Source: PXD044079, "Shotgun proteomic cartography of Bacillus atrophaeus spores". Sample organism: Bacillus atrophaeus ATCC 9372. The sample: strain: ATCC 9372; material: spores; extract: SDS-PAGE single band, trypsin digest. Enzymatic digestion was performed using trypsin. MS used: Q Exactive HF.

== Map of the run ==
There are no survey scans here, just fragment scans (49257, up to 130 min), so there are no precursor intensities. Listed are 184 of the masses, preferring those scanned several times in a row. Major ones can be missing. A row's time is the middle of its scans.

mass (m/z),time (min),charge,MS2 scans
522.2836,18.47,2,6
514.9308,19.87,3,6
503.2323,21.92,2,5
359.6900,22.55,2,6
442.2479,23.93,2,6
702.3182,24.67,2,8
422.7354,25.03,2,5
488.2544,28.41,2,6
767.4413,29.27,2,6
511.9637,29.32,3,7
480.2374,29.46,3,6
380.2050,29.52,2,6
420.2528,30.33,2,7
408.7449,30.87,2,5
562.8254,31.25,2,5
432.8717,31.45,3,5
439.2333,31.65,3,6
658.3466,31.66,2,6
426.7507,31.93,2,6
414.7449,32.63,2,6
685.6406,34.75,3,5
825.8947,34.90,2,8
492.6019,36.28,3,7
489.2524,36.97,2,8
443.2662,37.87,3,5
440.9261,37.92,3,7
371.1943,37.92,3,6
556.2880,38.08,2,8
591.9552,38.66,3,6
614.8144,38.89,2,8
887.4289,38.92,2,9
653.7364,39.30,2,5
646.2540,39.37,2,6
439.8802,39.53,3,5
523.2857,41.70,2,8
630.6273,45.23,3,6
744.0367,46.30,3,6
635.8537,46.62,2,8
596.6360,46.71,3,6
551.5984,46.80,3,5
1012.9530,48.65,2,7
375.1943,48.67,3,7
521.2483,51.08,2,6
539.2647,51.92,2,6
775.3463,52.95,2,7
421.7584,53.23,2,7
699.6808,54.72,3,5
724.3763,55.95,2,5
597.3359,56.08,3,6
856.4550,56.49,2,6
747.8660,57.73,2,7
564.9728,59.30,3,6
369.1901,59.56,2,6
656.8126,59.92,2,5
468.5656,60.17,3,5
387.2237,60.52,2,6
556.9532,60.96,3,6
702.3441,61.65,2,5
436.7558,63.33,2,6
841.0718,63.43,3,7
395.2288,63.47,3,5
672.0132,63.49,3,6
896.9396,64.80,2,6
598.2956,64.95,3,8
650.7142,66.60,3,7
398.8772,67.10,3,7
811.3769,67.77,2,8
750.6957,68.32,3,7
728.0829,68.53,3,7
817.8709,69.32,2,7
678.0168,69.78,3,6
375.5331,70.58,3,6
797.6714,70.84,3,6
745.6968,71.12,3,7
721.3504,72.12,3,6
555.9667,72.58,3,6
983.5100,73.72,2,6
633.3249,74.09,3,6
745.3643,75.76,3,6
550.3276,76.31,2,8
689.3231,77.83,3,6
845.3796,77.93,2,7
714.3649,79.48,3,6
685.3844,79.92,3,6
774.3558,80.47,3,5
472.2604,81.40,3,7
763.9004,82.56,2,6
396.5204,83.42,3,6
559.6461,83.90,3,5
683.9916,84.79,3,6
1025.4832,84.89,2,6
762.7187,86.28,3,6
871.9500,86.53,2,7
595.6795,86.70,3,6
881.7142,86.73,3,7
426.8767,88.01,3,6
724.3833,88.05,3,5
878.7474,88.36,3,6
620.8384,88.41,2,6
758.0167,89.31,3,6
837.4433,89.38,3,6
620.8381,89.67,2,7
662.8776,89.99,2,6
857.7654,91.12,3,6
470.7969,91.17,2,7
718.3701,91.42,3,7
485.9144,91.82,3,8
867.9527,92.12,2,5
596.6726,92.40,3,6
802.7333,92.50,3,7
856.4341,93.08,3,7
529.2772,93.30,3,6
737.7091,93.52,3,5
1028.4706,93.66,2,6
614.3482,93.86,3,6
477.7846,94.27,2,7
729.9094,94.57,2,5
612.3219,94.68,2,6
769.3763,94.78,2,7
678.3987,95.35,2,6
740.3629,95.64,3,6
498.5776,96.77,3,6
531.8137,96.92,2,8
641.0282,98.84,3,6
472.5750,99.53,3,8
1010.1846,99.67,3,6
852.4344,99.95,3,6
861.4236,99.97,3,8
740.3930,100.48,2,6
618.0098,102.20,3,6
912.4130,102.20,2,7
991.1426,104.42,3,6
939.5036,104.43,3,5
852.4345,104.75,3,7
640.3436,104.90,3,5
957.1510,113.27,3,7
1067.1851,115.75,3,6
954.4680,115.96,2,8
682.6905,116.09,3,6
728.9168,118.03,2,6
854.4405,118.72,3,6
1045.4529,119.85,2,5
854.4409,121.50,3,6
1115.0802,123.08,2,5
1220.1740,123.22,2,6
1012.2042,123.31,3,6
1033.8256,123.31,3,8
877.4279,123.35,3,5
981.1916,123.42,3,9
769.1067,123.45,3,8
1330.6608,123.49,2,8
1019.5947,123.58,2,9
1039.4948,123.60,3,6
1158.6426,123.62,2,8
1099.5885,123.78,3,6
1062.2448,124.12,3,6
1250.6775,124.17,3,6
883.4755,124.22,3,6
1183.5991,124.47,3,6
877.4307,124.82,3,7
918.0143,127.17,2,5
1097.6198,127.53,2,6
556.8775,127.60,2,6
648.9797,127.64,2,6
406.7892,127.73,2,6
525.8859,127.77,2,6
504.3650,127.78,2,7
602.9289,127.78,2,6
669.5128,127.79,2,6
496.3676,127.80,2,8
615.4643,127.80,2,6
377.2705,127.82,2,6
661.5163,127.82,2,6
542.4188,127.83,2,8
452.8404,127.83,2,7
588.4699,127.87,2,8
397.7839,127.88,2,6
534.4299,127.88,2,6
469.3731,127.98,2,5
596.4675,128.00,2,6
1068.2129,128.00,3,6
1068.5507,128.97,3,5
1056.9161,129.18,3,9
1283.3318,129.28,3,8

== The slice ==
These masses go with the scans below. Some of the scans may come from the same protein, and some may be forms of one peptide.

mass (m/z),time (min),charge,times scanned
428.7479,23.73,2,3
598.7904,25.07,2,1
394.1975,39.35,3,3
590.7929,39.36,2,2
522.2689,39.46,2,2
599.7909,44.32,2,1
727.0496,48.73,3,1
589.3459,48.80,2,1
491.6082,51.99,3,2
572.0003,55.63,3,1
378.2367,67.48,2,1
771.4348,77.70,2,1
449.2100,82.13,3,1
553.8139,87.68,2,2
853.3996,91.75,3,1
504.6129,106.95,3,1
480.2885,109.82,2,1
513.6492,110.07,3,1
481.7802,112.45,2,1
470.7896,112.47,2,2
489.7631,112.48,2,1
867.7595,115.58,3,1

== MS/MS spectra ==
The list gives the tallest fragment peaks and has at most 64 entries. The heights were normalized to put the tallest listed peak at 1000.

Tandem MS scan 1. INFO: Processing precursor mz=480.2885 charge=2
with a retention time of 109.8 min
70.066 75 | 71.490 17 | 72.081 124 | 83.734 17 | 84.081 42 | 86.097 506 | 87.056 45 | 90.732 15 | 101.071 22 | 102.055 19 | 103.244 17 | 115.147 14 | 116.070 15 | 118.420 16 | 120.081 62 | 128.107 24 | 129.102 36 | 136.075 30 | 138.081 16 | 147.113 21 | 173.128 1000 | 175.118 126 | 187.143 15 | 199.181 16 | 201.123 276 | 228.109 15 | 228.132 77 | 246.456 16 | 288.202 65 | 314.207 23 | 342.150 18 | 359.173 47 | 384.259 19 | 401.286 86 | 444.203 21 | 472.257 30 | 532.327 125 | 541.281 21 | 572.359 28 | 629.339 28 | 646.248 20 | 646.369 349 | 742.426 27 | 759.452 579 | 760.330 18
Proposed peptide: SILNMLIR
Posterior probability: 0.99
Protein: Teichoic acid biosynthesis protein F (BATR1942_15750, A0ABN3ZDI9)
Peak assignments: a2 (173.128) | y6 (759.452) | imm L/I (86.097) | y5 (646.369) | b2 (201.123) | y1 (175.118) | y4 (532.327) | y3 (401.286) | int(LN) (228.132) | y2 (288.202) | int(LNM) (359.173) | imm N (87.056) | int(ILNM) (472.257) | y5-NH3 (629.339) | y6-NH3 (742.426) | b3 (314.207) | b5-H2O (541.281) | y3-NH3 (384.259)

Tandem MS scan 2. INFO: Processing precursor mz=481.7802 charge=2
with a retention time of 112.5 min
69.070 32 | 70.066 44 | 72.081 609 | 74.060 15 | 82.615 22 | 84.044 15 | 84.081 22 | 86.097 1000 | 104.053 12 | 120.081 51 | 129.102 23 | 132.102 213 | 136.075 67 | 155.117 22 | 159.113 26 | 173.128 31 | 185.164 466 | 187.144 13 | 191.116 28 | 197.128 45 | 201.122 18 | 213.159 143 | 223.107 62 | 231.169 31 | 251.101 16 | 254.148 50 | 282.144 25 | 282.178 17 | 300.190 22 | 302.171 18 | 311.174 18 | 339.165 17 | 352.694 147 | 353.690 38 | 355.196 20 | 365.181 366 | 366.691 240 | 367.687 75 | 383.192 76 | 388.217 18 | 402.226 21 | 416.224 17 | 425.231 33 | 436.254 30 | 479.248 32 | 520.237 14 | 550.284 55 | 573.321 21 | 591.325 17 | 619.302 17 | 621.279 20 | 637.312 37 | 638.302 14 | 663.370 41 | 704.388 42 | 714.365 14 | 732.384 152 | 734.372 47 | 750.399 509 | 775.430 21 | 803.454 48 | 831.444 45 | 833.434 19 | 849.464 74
Proposed peptide: IVSLAPEVI with a sodium ion in place of a proton (+21.982 Da); the site is not settled
Posterior probability: 0.90
Protein: Large ribosomal subunit protein uL14 (rplN, A0ABM5M3N6)
Peak assignments: imm L/I (86.097) | imm V (72.081) | y7 (750.399) | a2 (185.164) | y1 (132.102) | b7 (732.384) | b2 (213.159) | y8 (849.464) | y5 (550.284) | imm P (70.066) | a7 (704.388) | y6 (663.370) | y4 (479.248) | y2 (231.169) | int(SL-CO) (173.128) | b3 (300.190) | int(SL) (201.122) | b3-H2O (282.178) | int(E(+21.98)V) (251.101)

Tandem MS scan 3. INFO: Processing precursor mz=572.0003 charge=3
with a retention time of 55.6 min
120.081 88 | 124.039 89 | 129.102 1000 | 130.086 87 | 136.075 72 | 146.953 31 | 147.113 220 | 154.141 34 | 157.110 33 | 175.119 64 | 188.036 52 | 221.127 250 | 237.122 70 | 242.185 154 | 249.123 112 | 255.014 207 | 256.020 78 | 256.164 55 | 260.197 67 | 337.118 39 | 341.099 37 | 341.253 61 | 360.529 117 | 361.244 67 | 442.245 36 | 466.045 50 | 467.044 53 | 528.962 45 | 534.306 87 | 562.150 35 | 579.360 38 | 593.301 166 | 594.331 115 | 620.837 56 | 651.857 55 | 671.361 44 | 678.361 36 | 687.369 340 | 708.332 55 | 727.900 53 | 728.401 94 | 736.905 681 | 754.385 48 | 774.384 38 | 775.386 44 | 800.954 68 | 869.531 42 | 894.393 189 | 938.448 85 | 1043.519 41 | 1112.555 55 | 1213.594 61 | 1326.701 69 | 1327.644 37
Proposed peptide: LKVADNSGAREVLTIK
Posterior probability: 0.99
Protein: Large ribosomal subunit protein uL14 (rplN, A0ABM5M3N6)
Peak assignments: y1-H2O (129.102) | y14++ (736.905) | y13++ (687.369) | y1 (147.113) | b2 (242.185) | b7 (728.401) | y1-NH3 (130.086) | y15+++ (534.306) | y15++ (800.954) | y2 (260.197) | y3 (361.244) | b3 (341.253) | b12++ (620.837) | y12++ (651.857) | b14++ (727.900) | y13-H2O++ (678.361)

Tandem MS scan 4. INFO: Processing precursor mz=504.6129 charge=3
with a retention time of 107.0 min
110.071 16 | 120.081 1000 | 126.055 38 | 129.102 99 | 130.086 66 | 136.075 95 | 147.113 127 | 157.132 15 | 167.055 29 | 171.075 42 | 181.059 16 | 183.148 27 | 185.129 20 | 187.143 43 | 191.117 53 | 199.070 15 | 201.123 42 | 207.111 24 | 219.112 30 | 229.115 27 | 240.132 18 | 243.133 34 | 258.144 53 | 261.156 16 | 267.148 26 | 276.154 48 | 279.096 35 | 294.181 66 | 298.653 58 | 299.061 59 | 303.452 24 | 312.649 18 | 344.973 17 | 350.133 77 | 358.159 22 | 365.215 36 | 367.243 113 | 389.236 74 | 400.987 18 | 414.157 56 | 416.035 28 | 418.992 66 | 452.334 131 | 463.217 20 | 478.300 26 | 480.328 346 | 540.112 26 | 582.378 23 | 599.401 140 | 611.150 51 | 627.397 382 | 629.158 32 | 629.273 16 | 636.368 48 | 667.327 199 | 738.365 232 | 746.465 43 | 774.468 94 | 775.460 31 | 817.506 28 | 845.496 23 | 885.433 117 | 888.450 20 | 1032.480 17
Proposed peptide: RPILFFAYDLEK
Posterior probability: 0.99
Protein: Teichoic acid biosynthesis protein F (BATR1942_15750, A0ABN3ZDI9)
Peak assignments: imm F (120.081) | b5 (627.397) | b4 (480.328) | y6 (738.365) | y5 (667.327) | a5 (599.401) | a4 (452.334) | y1 (147.113) | y7 (885.433) | b3 (367.243) | y1-H2O (129.102) | imm Y (136.075) | b6 (774.468) | int(AYD) (350.133) | y3 (389.236) | y1-NH3 (130.086) | int(FA-CO) (191.117) | y2-H2O (258.144) | y2 (276.154) | a6 (746.465) | int(DL-CO) (201.123) | int(YD) (279.096) | int(LE) (243.133) | int(FA) (219.112) | a7 (817.506) | int(DL) (229.115) | b7 (845.496) | int(DLE) (358.159) | int(AYDL) (463.217) | int(LF) (261.156)

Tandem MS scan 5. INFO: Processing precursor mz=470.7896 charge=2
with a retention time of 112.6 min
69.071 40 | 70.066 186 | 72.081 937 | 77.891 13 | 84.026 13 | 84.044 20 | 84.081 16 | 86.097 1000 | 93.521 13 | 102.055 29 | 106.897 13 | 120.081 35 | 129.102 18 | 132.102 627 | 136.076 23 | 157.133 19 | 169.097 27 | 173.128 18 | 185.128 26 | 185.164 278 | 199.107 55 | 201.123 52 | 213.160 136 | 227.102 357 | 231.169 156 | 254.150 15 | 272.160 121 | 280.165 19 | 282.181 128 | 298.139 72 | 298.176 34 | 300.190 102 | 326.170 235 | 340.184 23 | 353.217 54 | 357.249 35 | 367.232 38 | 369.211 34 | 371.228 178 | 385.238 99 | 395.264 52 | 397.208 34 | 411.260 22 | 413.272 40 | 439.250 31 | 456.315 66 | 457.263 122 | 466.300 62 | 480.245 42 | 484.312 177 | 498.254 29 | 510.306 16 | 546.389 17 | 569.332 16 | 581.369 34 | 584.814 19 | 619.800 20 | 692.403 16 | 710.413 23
Compared with scan 2, this peptide measures about 21.98 Da lighter. Recurring here: scan 2's b2, b3, y1 and y2. Shifted by that mass: that scan's b7 to 710.413, y4 to 457.263.
Proposed peptide: IVSLAPEVI
Posterior probability: 0.99
Protein: Large ribosomal subunit protein uL14 (rplN, A0ABM5M3N6)
Peak assignments: imm L/I (86.097) | imm V (72.081) | y1 (132.102) | int(PE) (227.102) | a2 (185.164) | int(PEV) (326.170) | imm P (70.066) | int(VSLA) (371.228) | b5 (484.312) | y2 (231.169) | b2 (213.160) | b3-H2O (282.181) | y4 (457.263) | int(SLA) (272.160) | b3 (300.190) | int(APE) (298.139) | a5 (456.315) | b5-H2O (466.300) | int(PE-CO) (199.107) | int(SL) (201.123) | b4-H2O (395.264) | b4 (413.272) | b6 (581.369) | int(APEV) (397.208) | int(SLAP) (369.211) | y4-H2O (439.250) | imm E (102.055) | int(AP) (169.097) | int(LA) (185.128) | b7 (710.413) | imm E-H2O (84.044) | int(LA-CO) (157.133) | int(SL-CO) (173.128) | b7-H2O (692.403) | int(SLA-H2O) (254.150)

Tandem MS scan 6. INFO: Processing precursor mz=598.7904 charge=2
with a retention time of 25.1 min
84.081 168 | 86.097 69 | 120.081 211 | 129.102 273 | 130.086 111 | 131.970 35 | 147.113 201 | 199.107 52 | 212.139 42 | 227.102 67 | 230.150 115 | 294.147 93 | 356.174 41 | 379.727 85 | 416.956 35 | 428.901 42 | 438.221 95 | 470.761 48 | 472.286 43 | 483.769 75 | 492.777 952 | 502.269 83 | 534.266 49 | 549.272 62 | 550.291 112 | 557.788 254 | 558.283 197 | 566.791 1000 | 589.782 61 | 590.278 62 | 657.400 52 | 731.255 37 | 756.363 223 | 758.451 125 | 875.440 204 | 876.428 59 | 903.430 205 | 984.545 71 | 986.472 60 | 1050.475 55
Proposed peptide: ELRENNFM(+15.99)K
Posterior probability: 0.99
Protein: Large ribosomal subunit protein uL14 (rplN, A0ABM5M3N6)
Peak assignments: precursor-CH4SO++ (566.791) | y1-H2O (129.102) | b6 (756.363) | imm F (120.081) | b7 (903.430) | a7 (875.440) | y1 (147.113) | imm K-NH3 (84.081) | y2-CH4SO (230.150) | y1-NH3 (130.086) | y2 (294.147) | y8-CH4SO++ (502.269) | imm L/I (86.097) | precursor-NH3++ (590.278) | precursor-H2O++ (589.782) | b8-CH4SO (986.472) | b8 (1050.475) | y8++ (534.266)

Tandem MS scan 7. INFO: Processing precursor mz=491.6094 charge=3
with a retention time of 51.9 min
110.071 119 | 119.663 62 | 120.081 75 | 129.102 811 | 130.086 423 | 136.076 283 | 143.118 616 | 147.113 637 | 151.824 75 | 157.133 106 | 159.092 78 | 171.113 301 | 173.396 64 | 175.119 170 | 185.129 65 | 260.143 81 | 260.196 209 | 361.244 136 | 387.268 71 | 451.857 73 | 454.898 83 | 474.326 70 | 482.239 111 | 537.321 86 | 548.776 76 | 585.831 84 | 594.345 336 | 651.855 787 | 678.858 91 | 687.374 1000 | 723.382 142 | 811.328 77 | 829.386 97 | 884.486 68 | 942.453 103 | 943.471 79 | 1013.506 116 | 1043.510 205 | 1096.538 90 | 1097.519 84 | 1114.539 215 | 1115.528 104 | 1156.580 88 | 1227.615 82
Compared with scan 3, the neutral mass is about 241.17 Da lighter. Shared peaks include that scan's y1, y2, y3, y12++ and y13++.
Proposed peptide: VADNSGAREVLTIK
Posterior probability: 0.99
Protein: Large ribosomal subunit protein uL14 (rplN, A0ABM5M3N6)
Peak assignments: y13++ (687.374) | y1-H2O (129.102) | y12++ (651.855) | y1 (147.113) | a2 (143.118) | y1-NH3 (130.086) | y11++ (594.345) | b2 (171.113) | y2 (260.196) | y3 (361.244) | y13-NH3++ (678.858) | y10++ (537.321) | y11-NH3++ (585.831) | y4 (474.326)

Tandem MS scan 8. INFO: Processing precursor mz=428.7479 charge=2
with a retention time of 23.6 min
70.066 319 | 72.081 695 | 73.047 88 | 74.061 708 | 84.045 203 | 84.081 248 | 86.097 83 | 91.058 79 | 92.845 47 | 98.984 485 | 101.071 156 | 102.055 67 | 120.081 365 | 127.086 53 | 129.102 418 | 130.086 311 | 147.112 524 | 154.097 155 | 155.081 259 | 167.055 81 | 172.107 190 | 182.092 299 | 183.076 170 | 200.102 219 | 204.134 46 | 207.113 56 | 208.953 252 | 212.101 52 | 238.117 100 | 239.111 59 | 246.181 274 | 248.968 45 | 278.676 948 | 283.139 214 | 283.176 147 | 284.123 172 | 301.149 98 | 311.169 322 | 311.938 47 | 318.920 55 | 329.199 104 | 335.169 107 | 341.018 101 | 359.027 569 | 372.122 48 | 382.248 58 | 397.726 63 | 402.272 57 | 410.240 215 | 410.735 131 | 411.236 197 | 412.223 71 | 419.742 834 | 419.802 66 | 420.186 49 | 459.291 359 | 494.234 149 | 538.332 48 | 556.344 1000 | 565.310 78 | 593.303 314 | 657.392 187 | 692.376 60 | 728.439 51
Proposed peptide: QATPGGVVK
Posterior probability: 0.99
Protein: Large ribosomal subunit protein uL14 (rplN, A0ABM5M3N6)
Peak assignments: y6 (556.344) | y6++ (278.676) | precursor-H2O++ (419.742) | imm T (74.061) | imm V (72.081) | y1 (147.112) | y1-H2O (129.102) | y5 (459.291) | int(PGGV) (311.169) | imm P (70.066) | b7-H2O (593.303) | y1-NH3 (130.086) | b2-H2O (182.092) | y2 (246.181) | int(PG) (155.081) | imm K-NH3 (84.081) | b2 (200.102) | int(PGGVV) (410.240) | b3-H2O (283.139) | imm Q-NH3 (84.045) | a2 (172.107) | y7 (657.392) | b3-NH3 (284.123) | b2-NH3 (183.076) | a1 (101.071) | b6-H2O (494.234) | y7++ (329.199) | b3 (301.149) | b8-H2O (692.376) | y4 (402.272) | int(PG-CO) (127.086) | int(PGG) (212.101)

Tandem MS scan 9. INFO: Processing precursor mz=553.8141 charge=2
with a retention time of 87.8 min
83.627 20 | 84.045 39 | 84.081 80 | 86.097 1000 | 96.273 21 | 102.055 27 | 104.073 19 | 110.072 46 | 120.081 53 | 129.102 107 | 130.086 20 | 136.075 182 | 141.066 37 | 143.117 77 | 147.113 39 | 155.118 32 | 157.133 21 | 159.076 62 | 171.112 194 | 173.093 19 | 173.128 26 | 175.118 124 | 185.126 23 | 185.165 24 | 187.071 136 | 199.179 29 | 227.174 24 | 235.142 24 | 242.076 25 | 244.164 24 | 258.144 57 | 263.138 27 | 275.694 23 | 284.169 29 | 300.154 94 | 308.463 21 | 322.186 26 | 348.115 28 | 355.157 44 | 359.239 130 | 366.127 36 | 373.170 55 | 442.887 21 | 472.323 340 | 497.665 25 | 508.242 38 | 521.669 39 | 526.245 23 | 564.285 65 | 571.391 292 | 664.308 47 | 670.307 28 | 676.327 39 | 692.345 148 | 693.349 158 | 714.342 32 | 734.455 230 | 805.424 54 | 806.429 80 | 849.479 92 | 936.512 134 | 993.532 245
Proposed peptide: LGSDYVIALR
Posterior probability: 0.99
Protein: Teichoic acid biosynthesis protein F (BATR1942_15750, A0ABN3ZDI9)
Peak assignments: imm L/I (86.097) | y4 (472.323) | y5 (571.391) | y9 (993.532) | y6 (734.455) | b2 (171.112) | imm Y (136.075) | y8 (936.512) | y3 (359.239) | y1 (175.118) | y7 (849.479) | a2 (143.117) | b3 (258.144) | b4 (373.170) | b4-H2O (355.157) | int(SDY) (366.127) | int(SDY-H2O) (348.115) | int(YV) (263.138) | int(YV-CO) (235.142) | int(IA) (185.126) | int(IA-CO) (157.133)

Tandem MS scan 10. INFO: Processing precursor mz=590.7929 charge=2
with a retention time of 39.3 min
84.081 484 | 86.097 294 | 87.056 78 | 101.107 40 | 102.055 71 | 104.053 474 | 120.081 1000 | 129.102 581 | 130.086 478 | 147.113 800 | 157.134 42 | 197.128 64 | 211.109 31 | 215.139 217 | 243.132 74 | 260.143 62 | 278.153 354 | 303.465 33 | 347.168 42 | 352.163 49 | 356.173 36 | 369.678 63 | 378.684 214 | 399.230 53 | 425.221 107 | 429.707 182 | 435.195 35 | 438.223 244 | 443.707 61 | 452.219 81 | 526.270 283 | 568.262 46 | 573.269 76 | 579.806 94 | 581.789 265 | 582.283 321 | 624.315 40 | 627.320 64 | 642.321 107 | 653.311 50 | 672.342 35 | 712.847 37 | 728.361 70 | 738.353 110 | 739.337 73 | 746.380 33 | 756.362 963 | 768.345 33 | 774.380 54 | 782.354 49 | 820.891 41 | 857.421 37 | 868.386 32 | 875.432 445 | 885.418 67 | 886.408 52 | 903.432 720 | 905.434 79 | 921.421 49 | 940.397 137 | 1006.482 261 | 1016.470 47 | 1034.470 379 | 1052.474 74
Against scan 6, the neutral mass is about 15.99 Da lighter. The peaks in common include scan 6's b6, b7 and y1. Shifted by that mass, divided by the ion's charge: scan 6's b8 to 1034.470, y2 to 278.153, y8++ to 526.270.
Proposed peptide: ELRENNFMK
Posterior probability: 0.99
Protein: Large ribosomal subunit protein uL14 (rplN, A0ABM5M3N6)
Peak assignments: imm F (120.081) | b6 (756.362) | y1 (147.113) | b7 (903.432) | y1-H2O (129.102) | imm K-NH3 (84.081) | y1-NH3 (130.086) | imm M (104.053) | a7 (875.432) | b8 (1034.470) | y2 (278.153) | precursor-NH3++ (582.283) | imm L/I (86.097) | y8++ (526.270) | precursor-H2O++ (581.789) | a8 (1006.482) | a2 (215.139) | b6++ (378.684) | b6-H2O (738.353) | b5 (642.321) | y3 (425.221) | b7++ (452.219) | imm N (87.056) | b2 (243.132) | b6-NH3 (739.337) | a1 (102.055) | b7-H2O (885.418) | b6-H2O++ (369.678) | y2-H2O (260.143) | b7-NH3++ (443.707) | b3 (399.230) | b7-NH3 (886.408) | y5 (653.311) | y7-NH3 (921.421) | y6 (782.354) | b5-H2O (624.315) | imm K (101.107)

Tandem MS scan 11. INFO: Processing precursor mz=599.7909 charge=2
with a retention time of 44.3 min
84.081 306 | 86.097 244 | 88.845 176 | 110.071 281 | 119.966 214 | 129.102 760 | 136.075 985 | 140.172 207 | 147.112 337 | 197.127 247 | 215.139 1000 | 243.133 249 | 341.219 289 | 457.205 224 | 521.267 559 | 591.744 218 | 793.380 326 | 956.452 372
Proposed peptide: EIYSANPNYK
Posterior probability: 0.90
Protein: Teichoic acid biosynthesis protein F (BATR1942_15750, A0ABN3ZDI9)
Peak assignments: a2 (215.139) | imm Y (136.075) | y1-H2O (129.102) | y4 (521.267) | y8 (956.452) | y1 (147.112) | y7 (793.380) | imm K-NH3 (84.081) | b2 (243.133) | imm L/I (86.097)

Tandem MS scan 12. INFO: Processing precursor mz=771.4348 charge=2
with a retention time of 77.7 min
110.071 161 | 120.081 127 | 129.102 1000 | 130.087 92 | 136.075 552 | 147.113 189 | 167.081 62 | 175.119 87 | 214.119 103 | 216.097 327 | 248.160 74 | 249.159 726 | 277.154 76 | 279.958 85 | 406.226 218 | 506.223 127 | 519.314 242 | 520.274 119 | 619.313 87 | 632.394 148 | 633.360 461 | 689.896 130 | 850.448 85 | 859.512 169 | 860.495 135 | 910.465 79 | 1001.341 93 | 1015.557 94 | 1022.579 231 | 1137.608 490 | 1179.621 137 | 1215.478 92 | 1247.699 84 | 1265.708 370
Proposed peptide: YIKDYNLILGTTK
Posterior probability: 0.99
Protein: Teichoic acid biosynthesis protein F (BATR1942_15750, A0ABN3ZDI9)
Peak assignments: y1-H2O (129.102) | a2 (249.159) | imm Y (136.075) | y10 (1137.608) | y11++ (633.360) | y11 (1265.708) | y5 (519.314) | y9 (1022.579) | y4 (406.226) | y1 (147.113) | y8 (859.512) | y6 (632.394) | y12++ (689.896) | int(DYNL) (506.223) | b4 (520.274) | y1-NH3 (130.087) | y11-H2O (1247.699) | b7 (910.465) | b2 (277.154) | y2 (248.160)

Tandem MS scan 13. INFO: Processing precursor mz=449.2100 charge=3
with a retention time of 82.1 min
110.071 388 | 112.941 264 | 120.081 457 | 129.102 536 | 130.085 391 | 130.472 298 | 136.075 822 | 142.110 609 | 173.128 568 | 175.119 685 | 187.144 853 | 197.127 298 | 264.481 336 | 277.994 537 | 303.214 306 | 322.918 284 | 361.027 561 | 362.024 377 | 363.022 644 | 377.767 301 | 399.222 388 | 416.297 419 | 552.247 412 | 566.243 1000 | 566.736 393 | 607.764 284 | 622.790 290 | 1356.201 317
Proposed peptide: unidentified

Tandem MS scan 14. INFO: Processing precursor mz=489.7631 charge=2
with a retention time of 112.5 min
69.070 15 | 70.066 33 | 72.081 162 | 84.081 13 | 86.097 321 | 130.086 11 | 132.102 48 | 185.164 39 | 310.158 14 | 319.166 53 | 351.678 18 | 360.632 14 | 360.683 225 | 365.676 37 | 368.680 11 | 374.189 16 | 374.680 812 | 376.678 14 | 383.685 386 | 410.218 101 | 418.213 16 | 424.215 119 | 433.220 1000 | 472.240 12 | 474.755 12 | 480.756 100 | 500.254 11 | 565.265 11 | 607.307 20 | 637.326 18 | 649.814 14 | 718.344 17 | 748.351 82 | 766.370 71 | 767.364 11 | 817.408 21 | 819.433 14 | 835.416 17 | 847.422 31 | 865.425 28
Compared with scan 2, this peptide measures about 15.97 Da heavier. The peaks in common include that scan's y1. Moved by the same mass: scan 2's b7 to 748.351, y7 to 766.370, y8 to 865.425.
Proposed peptide: IVSLAPEVI, carrying a calcium ion in place of two protons (+37.947 Da) at an undetermined site
Posterior probability: 0.65
Protein: Large ribosomal subunit protein uL14 (rplN, A0ABM5M3N6), if the peptide is right
Peak assignments: imm L/I (86.097) | imm V (72.081) | precursor-H2O++ (480.756) | b7 (748.351) | y7 (766.370) | y1 (132.102) | a2 (185.164) | imm P (70.066) | b8 (847.422) | y8 (865.425) | a8 (819.433)

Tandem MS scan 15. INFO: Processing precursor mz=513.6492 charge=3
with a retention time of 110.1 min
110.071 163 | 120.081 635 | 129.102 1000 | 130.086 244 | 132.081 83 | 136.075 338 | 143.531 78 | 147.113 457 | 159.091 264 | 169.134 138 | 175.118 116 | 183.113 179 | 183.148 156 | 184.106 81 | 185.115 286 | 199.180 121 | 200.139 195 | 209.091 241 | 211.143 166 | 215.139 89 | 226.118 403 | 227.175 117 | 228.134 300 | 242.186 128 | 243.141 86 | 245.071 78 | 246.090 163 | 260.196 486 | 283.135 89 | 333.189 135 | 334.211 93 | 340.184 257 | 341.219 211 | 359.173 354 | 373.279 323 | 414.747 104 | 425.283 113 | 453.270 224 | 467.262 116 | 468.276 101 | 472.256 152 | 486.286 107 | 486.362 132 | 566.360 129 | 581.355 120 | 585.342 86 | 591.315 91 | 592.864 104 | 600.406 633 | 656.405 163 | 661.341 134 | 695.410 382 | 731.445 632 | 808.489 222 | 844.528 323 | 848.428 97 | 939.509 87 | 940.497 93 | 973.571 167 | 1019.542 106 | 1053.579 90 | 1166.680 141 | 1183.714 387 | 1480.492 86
Proposed peptide: LNKPLELMNIILK
Posterior probability: 0.99
Protein: Teichoic acid biosynthesis protein F (BATR1942_15750, A0ABN3ZDI9)
Peak assignments: y1-H2O (129.102) | y5 (600.406) | y6 (731.445) | y2 (260.196) | y1 (147.113) | y10 (1183.714) | b6 (695.410) | int(LMN) (359.173) | y3 (373.279) | y7 (844.528) | b2 (228.134) | int(PLE) (340.184) | y1-NH3 (130.086) | int(PLEL) (453.270) | b7 (808.489) | int(NII) (341.219) | a2 (200.139) | y8 (973.571) | y11++ (656.405) | int(LMNI) (472.256) | y4 (486.362) | b5 (566.360) | y2-H2O (242.186) | b9 (1053.579)

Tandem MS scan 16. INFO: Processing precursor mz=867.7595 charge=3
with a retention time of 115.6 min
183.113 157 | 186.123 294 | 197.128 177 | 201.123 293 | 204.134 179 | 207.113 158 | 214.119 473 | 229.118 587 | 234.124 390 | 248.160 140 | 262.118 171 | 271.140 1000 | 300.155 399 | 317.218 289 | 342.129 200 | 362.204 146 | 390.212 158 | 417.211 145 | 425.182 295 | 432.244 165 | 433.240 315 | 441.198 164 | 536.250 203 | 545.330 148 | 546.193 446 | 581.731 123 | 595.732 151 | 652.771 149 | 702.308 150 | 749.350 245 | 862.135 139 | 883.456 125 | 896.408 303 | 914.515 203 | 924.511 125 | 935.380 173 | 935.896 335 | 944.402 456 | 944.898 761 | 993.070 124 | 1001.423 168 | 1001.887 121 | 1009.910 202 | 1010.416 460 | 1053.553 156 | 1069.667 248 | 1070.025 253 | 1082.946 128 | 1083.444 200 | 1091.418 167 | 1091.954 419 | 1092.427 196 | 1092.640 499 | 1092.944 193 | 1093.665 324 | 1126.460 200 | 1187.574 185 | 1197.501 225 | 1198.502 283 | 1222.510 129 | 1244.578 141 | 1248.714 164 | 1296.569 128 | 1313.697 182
Proposed peptide: IDAYEEDTIEQELQHEIIDIGK
Posterior probability: 0.90
Protein: Teichoic acid biosynthesis protein F (BATR1942_15750, A0ABN3ZDI9)
Peak assignments: b2 (229.118) | b3 (300.155) | y2-H2O (186.123) | a2 (201.123) | y3 (317.218) | y18++ (1070.025) | y2 (204.134) | y4 (432.244) | y5 (545.330) | y21++ (1244.578) | y8 (924.511)

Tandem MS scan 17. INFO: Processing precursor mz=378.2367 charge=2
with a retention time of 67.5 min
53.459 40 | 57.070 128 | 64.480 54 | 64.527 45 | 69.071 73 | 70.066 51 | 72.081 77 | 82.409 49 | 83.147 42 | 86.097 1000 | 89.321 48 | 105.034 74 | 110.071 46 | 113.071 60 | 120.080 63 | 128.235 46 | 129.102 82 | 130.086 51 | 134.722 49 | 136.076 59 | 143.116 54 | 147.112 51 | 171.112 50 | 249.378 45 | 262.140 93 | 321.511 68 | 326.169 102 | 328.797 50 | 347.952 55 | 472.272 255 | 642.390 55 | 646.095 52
Proposed peptide: IGLPLDK
Posterior probability: 0.99
Protein: Teichoic acid biosynthesis protein F (BATR1942_15750, A0ABN3ZDI9)
Peak assignments: imm L/I (86.097) | y4 (472.272) | int(PLD) (326.169) | y2 (262.140) | y1-H2O (129.102) | y6 (642.390) | a2 (143.116) | imm P (70.066) | y1-NH3 (130.086) | y1 (147.112) | b2 (171.112)

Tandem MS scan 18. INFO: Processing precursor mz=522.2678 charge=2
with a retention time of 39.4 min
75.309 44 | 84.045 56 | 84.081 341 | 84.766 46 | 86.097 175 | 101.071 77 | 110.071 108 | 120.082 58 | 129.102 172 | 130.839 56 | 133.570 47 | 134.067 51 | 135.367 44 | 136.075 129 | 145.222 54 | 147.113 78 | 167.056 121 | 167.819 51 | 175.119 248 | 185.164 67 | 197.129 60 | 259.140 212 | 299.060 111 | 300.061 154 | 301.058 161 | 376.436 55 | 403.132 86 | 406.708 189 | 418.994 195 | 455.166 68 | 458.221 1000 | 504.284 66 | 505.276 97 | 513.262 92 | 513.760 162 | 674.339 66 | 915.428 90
Proposed peptide: no confident match

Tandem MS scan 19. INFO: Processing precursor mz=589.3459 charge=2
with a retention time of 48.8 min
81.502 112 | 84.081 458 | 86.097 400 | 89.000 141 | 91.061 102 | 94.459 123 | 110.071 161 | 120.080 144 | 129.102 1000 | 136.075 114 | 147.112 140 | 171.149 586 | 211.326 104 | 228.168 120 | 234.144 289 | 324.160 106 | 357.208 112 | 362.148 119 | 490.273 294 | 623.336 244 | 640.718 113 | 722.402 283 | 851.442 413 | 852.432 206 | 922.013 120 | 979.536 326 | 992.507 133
Proposed peptide: VVKEVFLESK
Posterior probability: 0.99
Protein: Teichoic acid biosynthesis protein F (BATR1942_15750, A0ABN3ZDI9)
Peak assignments: y1-H2O (129.102) | a2 (171.149) | imm K-NH3 (84.081) | y7 (851.442) | imm L/I (86.097) | y8 (979.536) | y8++ (490.273) | y2 (234.144) | y6 (722.402) | y5 (623.336) | imm F (120.080) | y1 (147.112) | int(VK) (228.168) | int(VKE) (357.208)

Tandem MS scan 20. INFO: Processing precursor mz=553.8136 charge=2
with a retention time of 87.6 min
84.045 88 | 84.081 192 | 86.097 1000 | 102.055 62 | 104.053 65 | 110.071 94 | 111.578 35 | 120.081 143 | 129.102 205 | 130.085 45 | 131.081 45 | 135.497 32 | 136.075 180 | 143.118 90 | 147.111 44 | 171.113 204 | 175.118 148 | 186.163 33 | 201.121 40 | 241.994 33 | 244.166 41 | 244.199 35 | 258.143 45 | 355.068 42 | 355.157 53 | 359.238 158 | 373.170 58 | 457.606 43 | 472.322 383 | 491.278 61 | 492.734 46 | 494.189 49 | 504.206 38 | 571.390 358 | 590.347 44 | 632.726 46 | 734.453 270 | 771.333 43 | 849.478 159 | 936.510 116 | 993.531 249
The same precursor as scan 9 and at about the same time. The peaks in common include scan 9's y1, y3, y4, y5, y6, y7, y8 and y9.
Proposed peptide: LGSDYVIALR
Posterior probability: 0.99
Protein: Teichoic acid biosynthesis protein F (BATR1942_15750, A0ABN3ZDI9)
Peak assignments: imm L/I (86.097) | y4 (472.322) | y5 (571.390) | y6 (734.453) | y9 (993.531) | b2 (171.113) | imm Y (136.075) | y7 (849.478) | y3 (359.238) | y1 (175.118) | y8 (936.510) | a2 (143.118) | b4 (373.170) | b4-H2O (355.157) | b3 (258.143)

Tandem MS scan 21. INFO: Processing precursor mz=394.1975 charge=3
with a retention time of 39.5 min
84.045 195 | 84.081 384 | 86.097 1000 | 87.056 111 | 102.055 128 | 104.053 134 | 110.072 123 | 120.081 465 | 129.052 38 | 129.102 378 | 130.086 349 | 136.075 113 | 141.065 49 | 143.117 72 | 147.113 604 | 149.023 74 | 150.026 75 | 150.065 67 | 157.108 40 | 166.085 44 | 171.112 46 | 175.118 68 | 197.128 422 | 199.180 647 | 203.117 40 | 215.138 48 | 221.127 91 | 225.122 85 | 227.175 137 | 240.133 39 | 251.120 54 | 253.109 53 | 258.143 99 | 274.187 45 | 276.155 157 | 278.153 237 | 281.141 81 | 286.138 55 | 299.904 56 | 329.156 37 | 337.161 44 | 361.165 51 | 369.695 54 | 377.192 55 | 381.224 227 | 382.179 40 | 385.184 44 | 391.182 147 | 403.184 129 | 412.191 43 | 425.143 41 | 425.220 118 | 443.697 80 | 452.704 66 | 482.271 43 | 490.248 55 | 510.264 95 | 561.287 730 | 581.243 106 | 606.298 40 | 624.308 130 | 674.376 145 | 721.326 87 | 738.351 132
Same neutral mass as scan 10, at another charge and at about the same time. The peaks in common include scan 10's y1, y2 and y3.
Proposed peptide: ELRENNFMK
Posterior probability: 0.90
Protein: Large ribosomal subunit protein uL14 (rplN, A0ABM5M3N6)
Peak assignments: imm L/I (86.097) | y1 (147.113) | imm F (120.081) | imm K-NH3 (84.081) | y1-H2O (129.102) | y1-NH3 (130.086) | y2 (278.153) | b3-H2O (381.224) | imm E-H2O (84.045) | imm M (104.053) | b6-H2O (738.351) | b5-H2O (624.308) | a1 (102.055) | y3 (425.220) | imm N (87.056) | b4-H2O (510.264) | b2-H2O (225.122) | a2 (215.138)

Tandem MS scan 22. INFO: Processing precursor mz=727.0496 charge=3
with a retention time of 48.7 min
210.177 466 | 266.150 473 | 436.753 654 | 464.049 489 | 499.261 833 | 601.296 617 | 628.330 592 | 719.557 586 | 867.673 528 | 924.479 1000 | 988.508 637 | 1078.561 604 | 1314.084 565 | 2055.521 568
Proposed peptide: LRNDPITNPGIMQKPNENK
Posterior probability: 0.90
Protein: Teichoic acid biosynthesis protein F (BATR1942_15750, A0ABN3ZDI9)
Peak assignments: b8 (924.479) | b4 (499.261) | y8 (988.508) | y5 (601.296) | b10 (1078.561) | y11++ (628.330)

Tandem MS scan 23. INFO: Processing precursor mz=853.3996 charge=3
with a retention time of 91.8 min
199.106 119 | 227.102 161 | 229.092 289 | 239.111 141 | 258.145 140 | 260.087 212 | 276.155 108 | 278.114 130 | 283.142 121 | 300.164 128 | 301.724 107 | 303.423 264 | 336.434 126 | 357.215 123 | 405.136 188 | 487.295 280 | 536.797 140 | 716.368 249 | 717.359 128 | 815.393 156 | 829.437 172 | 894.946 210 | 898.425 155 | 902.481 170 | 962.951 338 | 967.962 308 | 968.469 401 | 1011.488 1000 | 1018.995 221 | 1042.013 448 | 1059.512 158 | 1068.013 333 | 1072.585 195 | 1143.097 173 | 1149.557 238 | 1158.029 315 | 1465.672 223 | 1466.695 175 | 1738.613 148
Proposed peptide: DGSYISFDENAC(+57.02)VIIRDDKSPR via the M+1 peak
Posterior probability: 0.90
Protein: Large ribosomal subunit protein uL14 (rplN, A0ABM5M3N6)
Peak assignments: y17++ (1011.488) | y16++ M+1 (968.469) | y18++ (1068.013) | y16++ (967.962) | y4 (487.295) | y19++ (1149.557) | b3 (260.087) | b4-H2O (405.136) | y18-NH3++ (1059.512) | y6 (717.359)

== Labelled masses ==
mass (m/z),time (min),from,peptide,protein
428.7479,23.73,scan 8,QATPGGVVK,rplN
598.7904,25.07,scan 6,ELRENNFM(+15.99)K,rplN
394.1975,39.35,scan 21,ELRENNFMK,rplN
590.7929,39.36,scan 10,ELRENNFMK,rplN
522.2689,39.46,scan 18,not assigned,-
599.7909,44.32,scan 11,EIYSANPNYK,Teichoic acid biosynthesis protein F (A0ABN3ZDI9)
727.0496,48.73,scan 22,LRNDPITNPGIMQKPNENK,Teichoic acid biosynthesis protein F (A0ABN3ZDI9)
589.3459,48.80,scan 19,VVKEVFLESK,Teichoic acid biosynthesis protein F (A0ABN3ZDI9)
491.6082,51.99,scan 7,VADNSGAREVLTIK,rplN
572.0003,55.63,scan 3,LKVADNSGAREVLTIK,rplN
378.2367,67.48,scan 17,IGLPLDK,Teichoic acid biosynthesis protein F (A0ABN3ZDI9)
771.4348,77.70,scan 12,YIKDYNLILGTTK,Teichoic acid biosynthesis protein F (A0ABN3ZDI9)
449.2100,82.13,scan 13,not assigned,-
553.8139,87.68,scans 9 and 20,LGSDYVIALR,Teichoic acid biosynthesis protein F (A0ABN3ZDI9)
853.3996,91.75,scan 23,DGSYISFDENAC(+57.02)VIIRDDKSPR via the M+1 peak,rplN
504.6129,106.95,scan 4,RPILFFAYDLEK,Teichoic acid biosynthesis protein F (A0ABN3ZDI9)
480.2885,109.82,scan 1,SILNMLIR,Teichoic acid biosynthesis protein F (A0ABN3ZDI9)
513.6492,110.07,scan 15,LNKPLELMNIILK,Teichoic acid biosynthesis protein F (A0ABN3ZDI9)
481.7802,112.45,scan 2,"IVSLAPEVI and a sodium ion in place of a proton (+21.982 Da), position not fixed by the fragments",rplN
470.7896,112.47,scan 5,IVSLAPEVI,rplN
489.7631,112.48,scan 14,"IVSLAPEVI and a calcium ion in place of two protons (+37.947 Da), position not fixed by the fragments (uncertain)","rplN, if the peptide is right"
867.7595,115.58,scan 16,IDAYEEDTIEQELQHEIIDIGK,Teichoic acid biosynthesis protein F (A0ABN3ZDI9)

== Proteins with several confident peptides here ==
- Scans 1, 4, 9, 11, 12, 15, 16, 17, 19, 20 and 22: 10 peptides of Teichoic acid biosynthesis protein F (BATR1942_15750, A0ABN3ZDI9). These scans cover residues 2-23, 126-138, 140-152, 171-178, 224-242, 473-482, 543-549, 584-593, 646-657 and 721-730 of its 730 residues.
- Scans 2, 3, 5, 6, 7, 8, 10, 21 and 23: 6 peptides of Large ribosomal subunit protein uL14 (rplN, A0ABM5M3N6). These scans cover residues 8-23, 45-53, 73-94 and 105-122 of its 122 residues. Scan 14 may belong here too.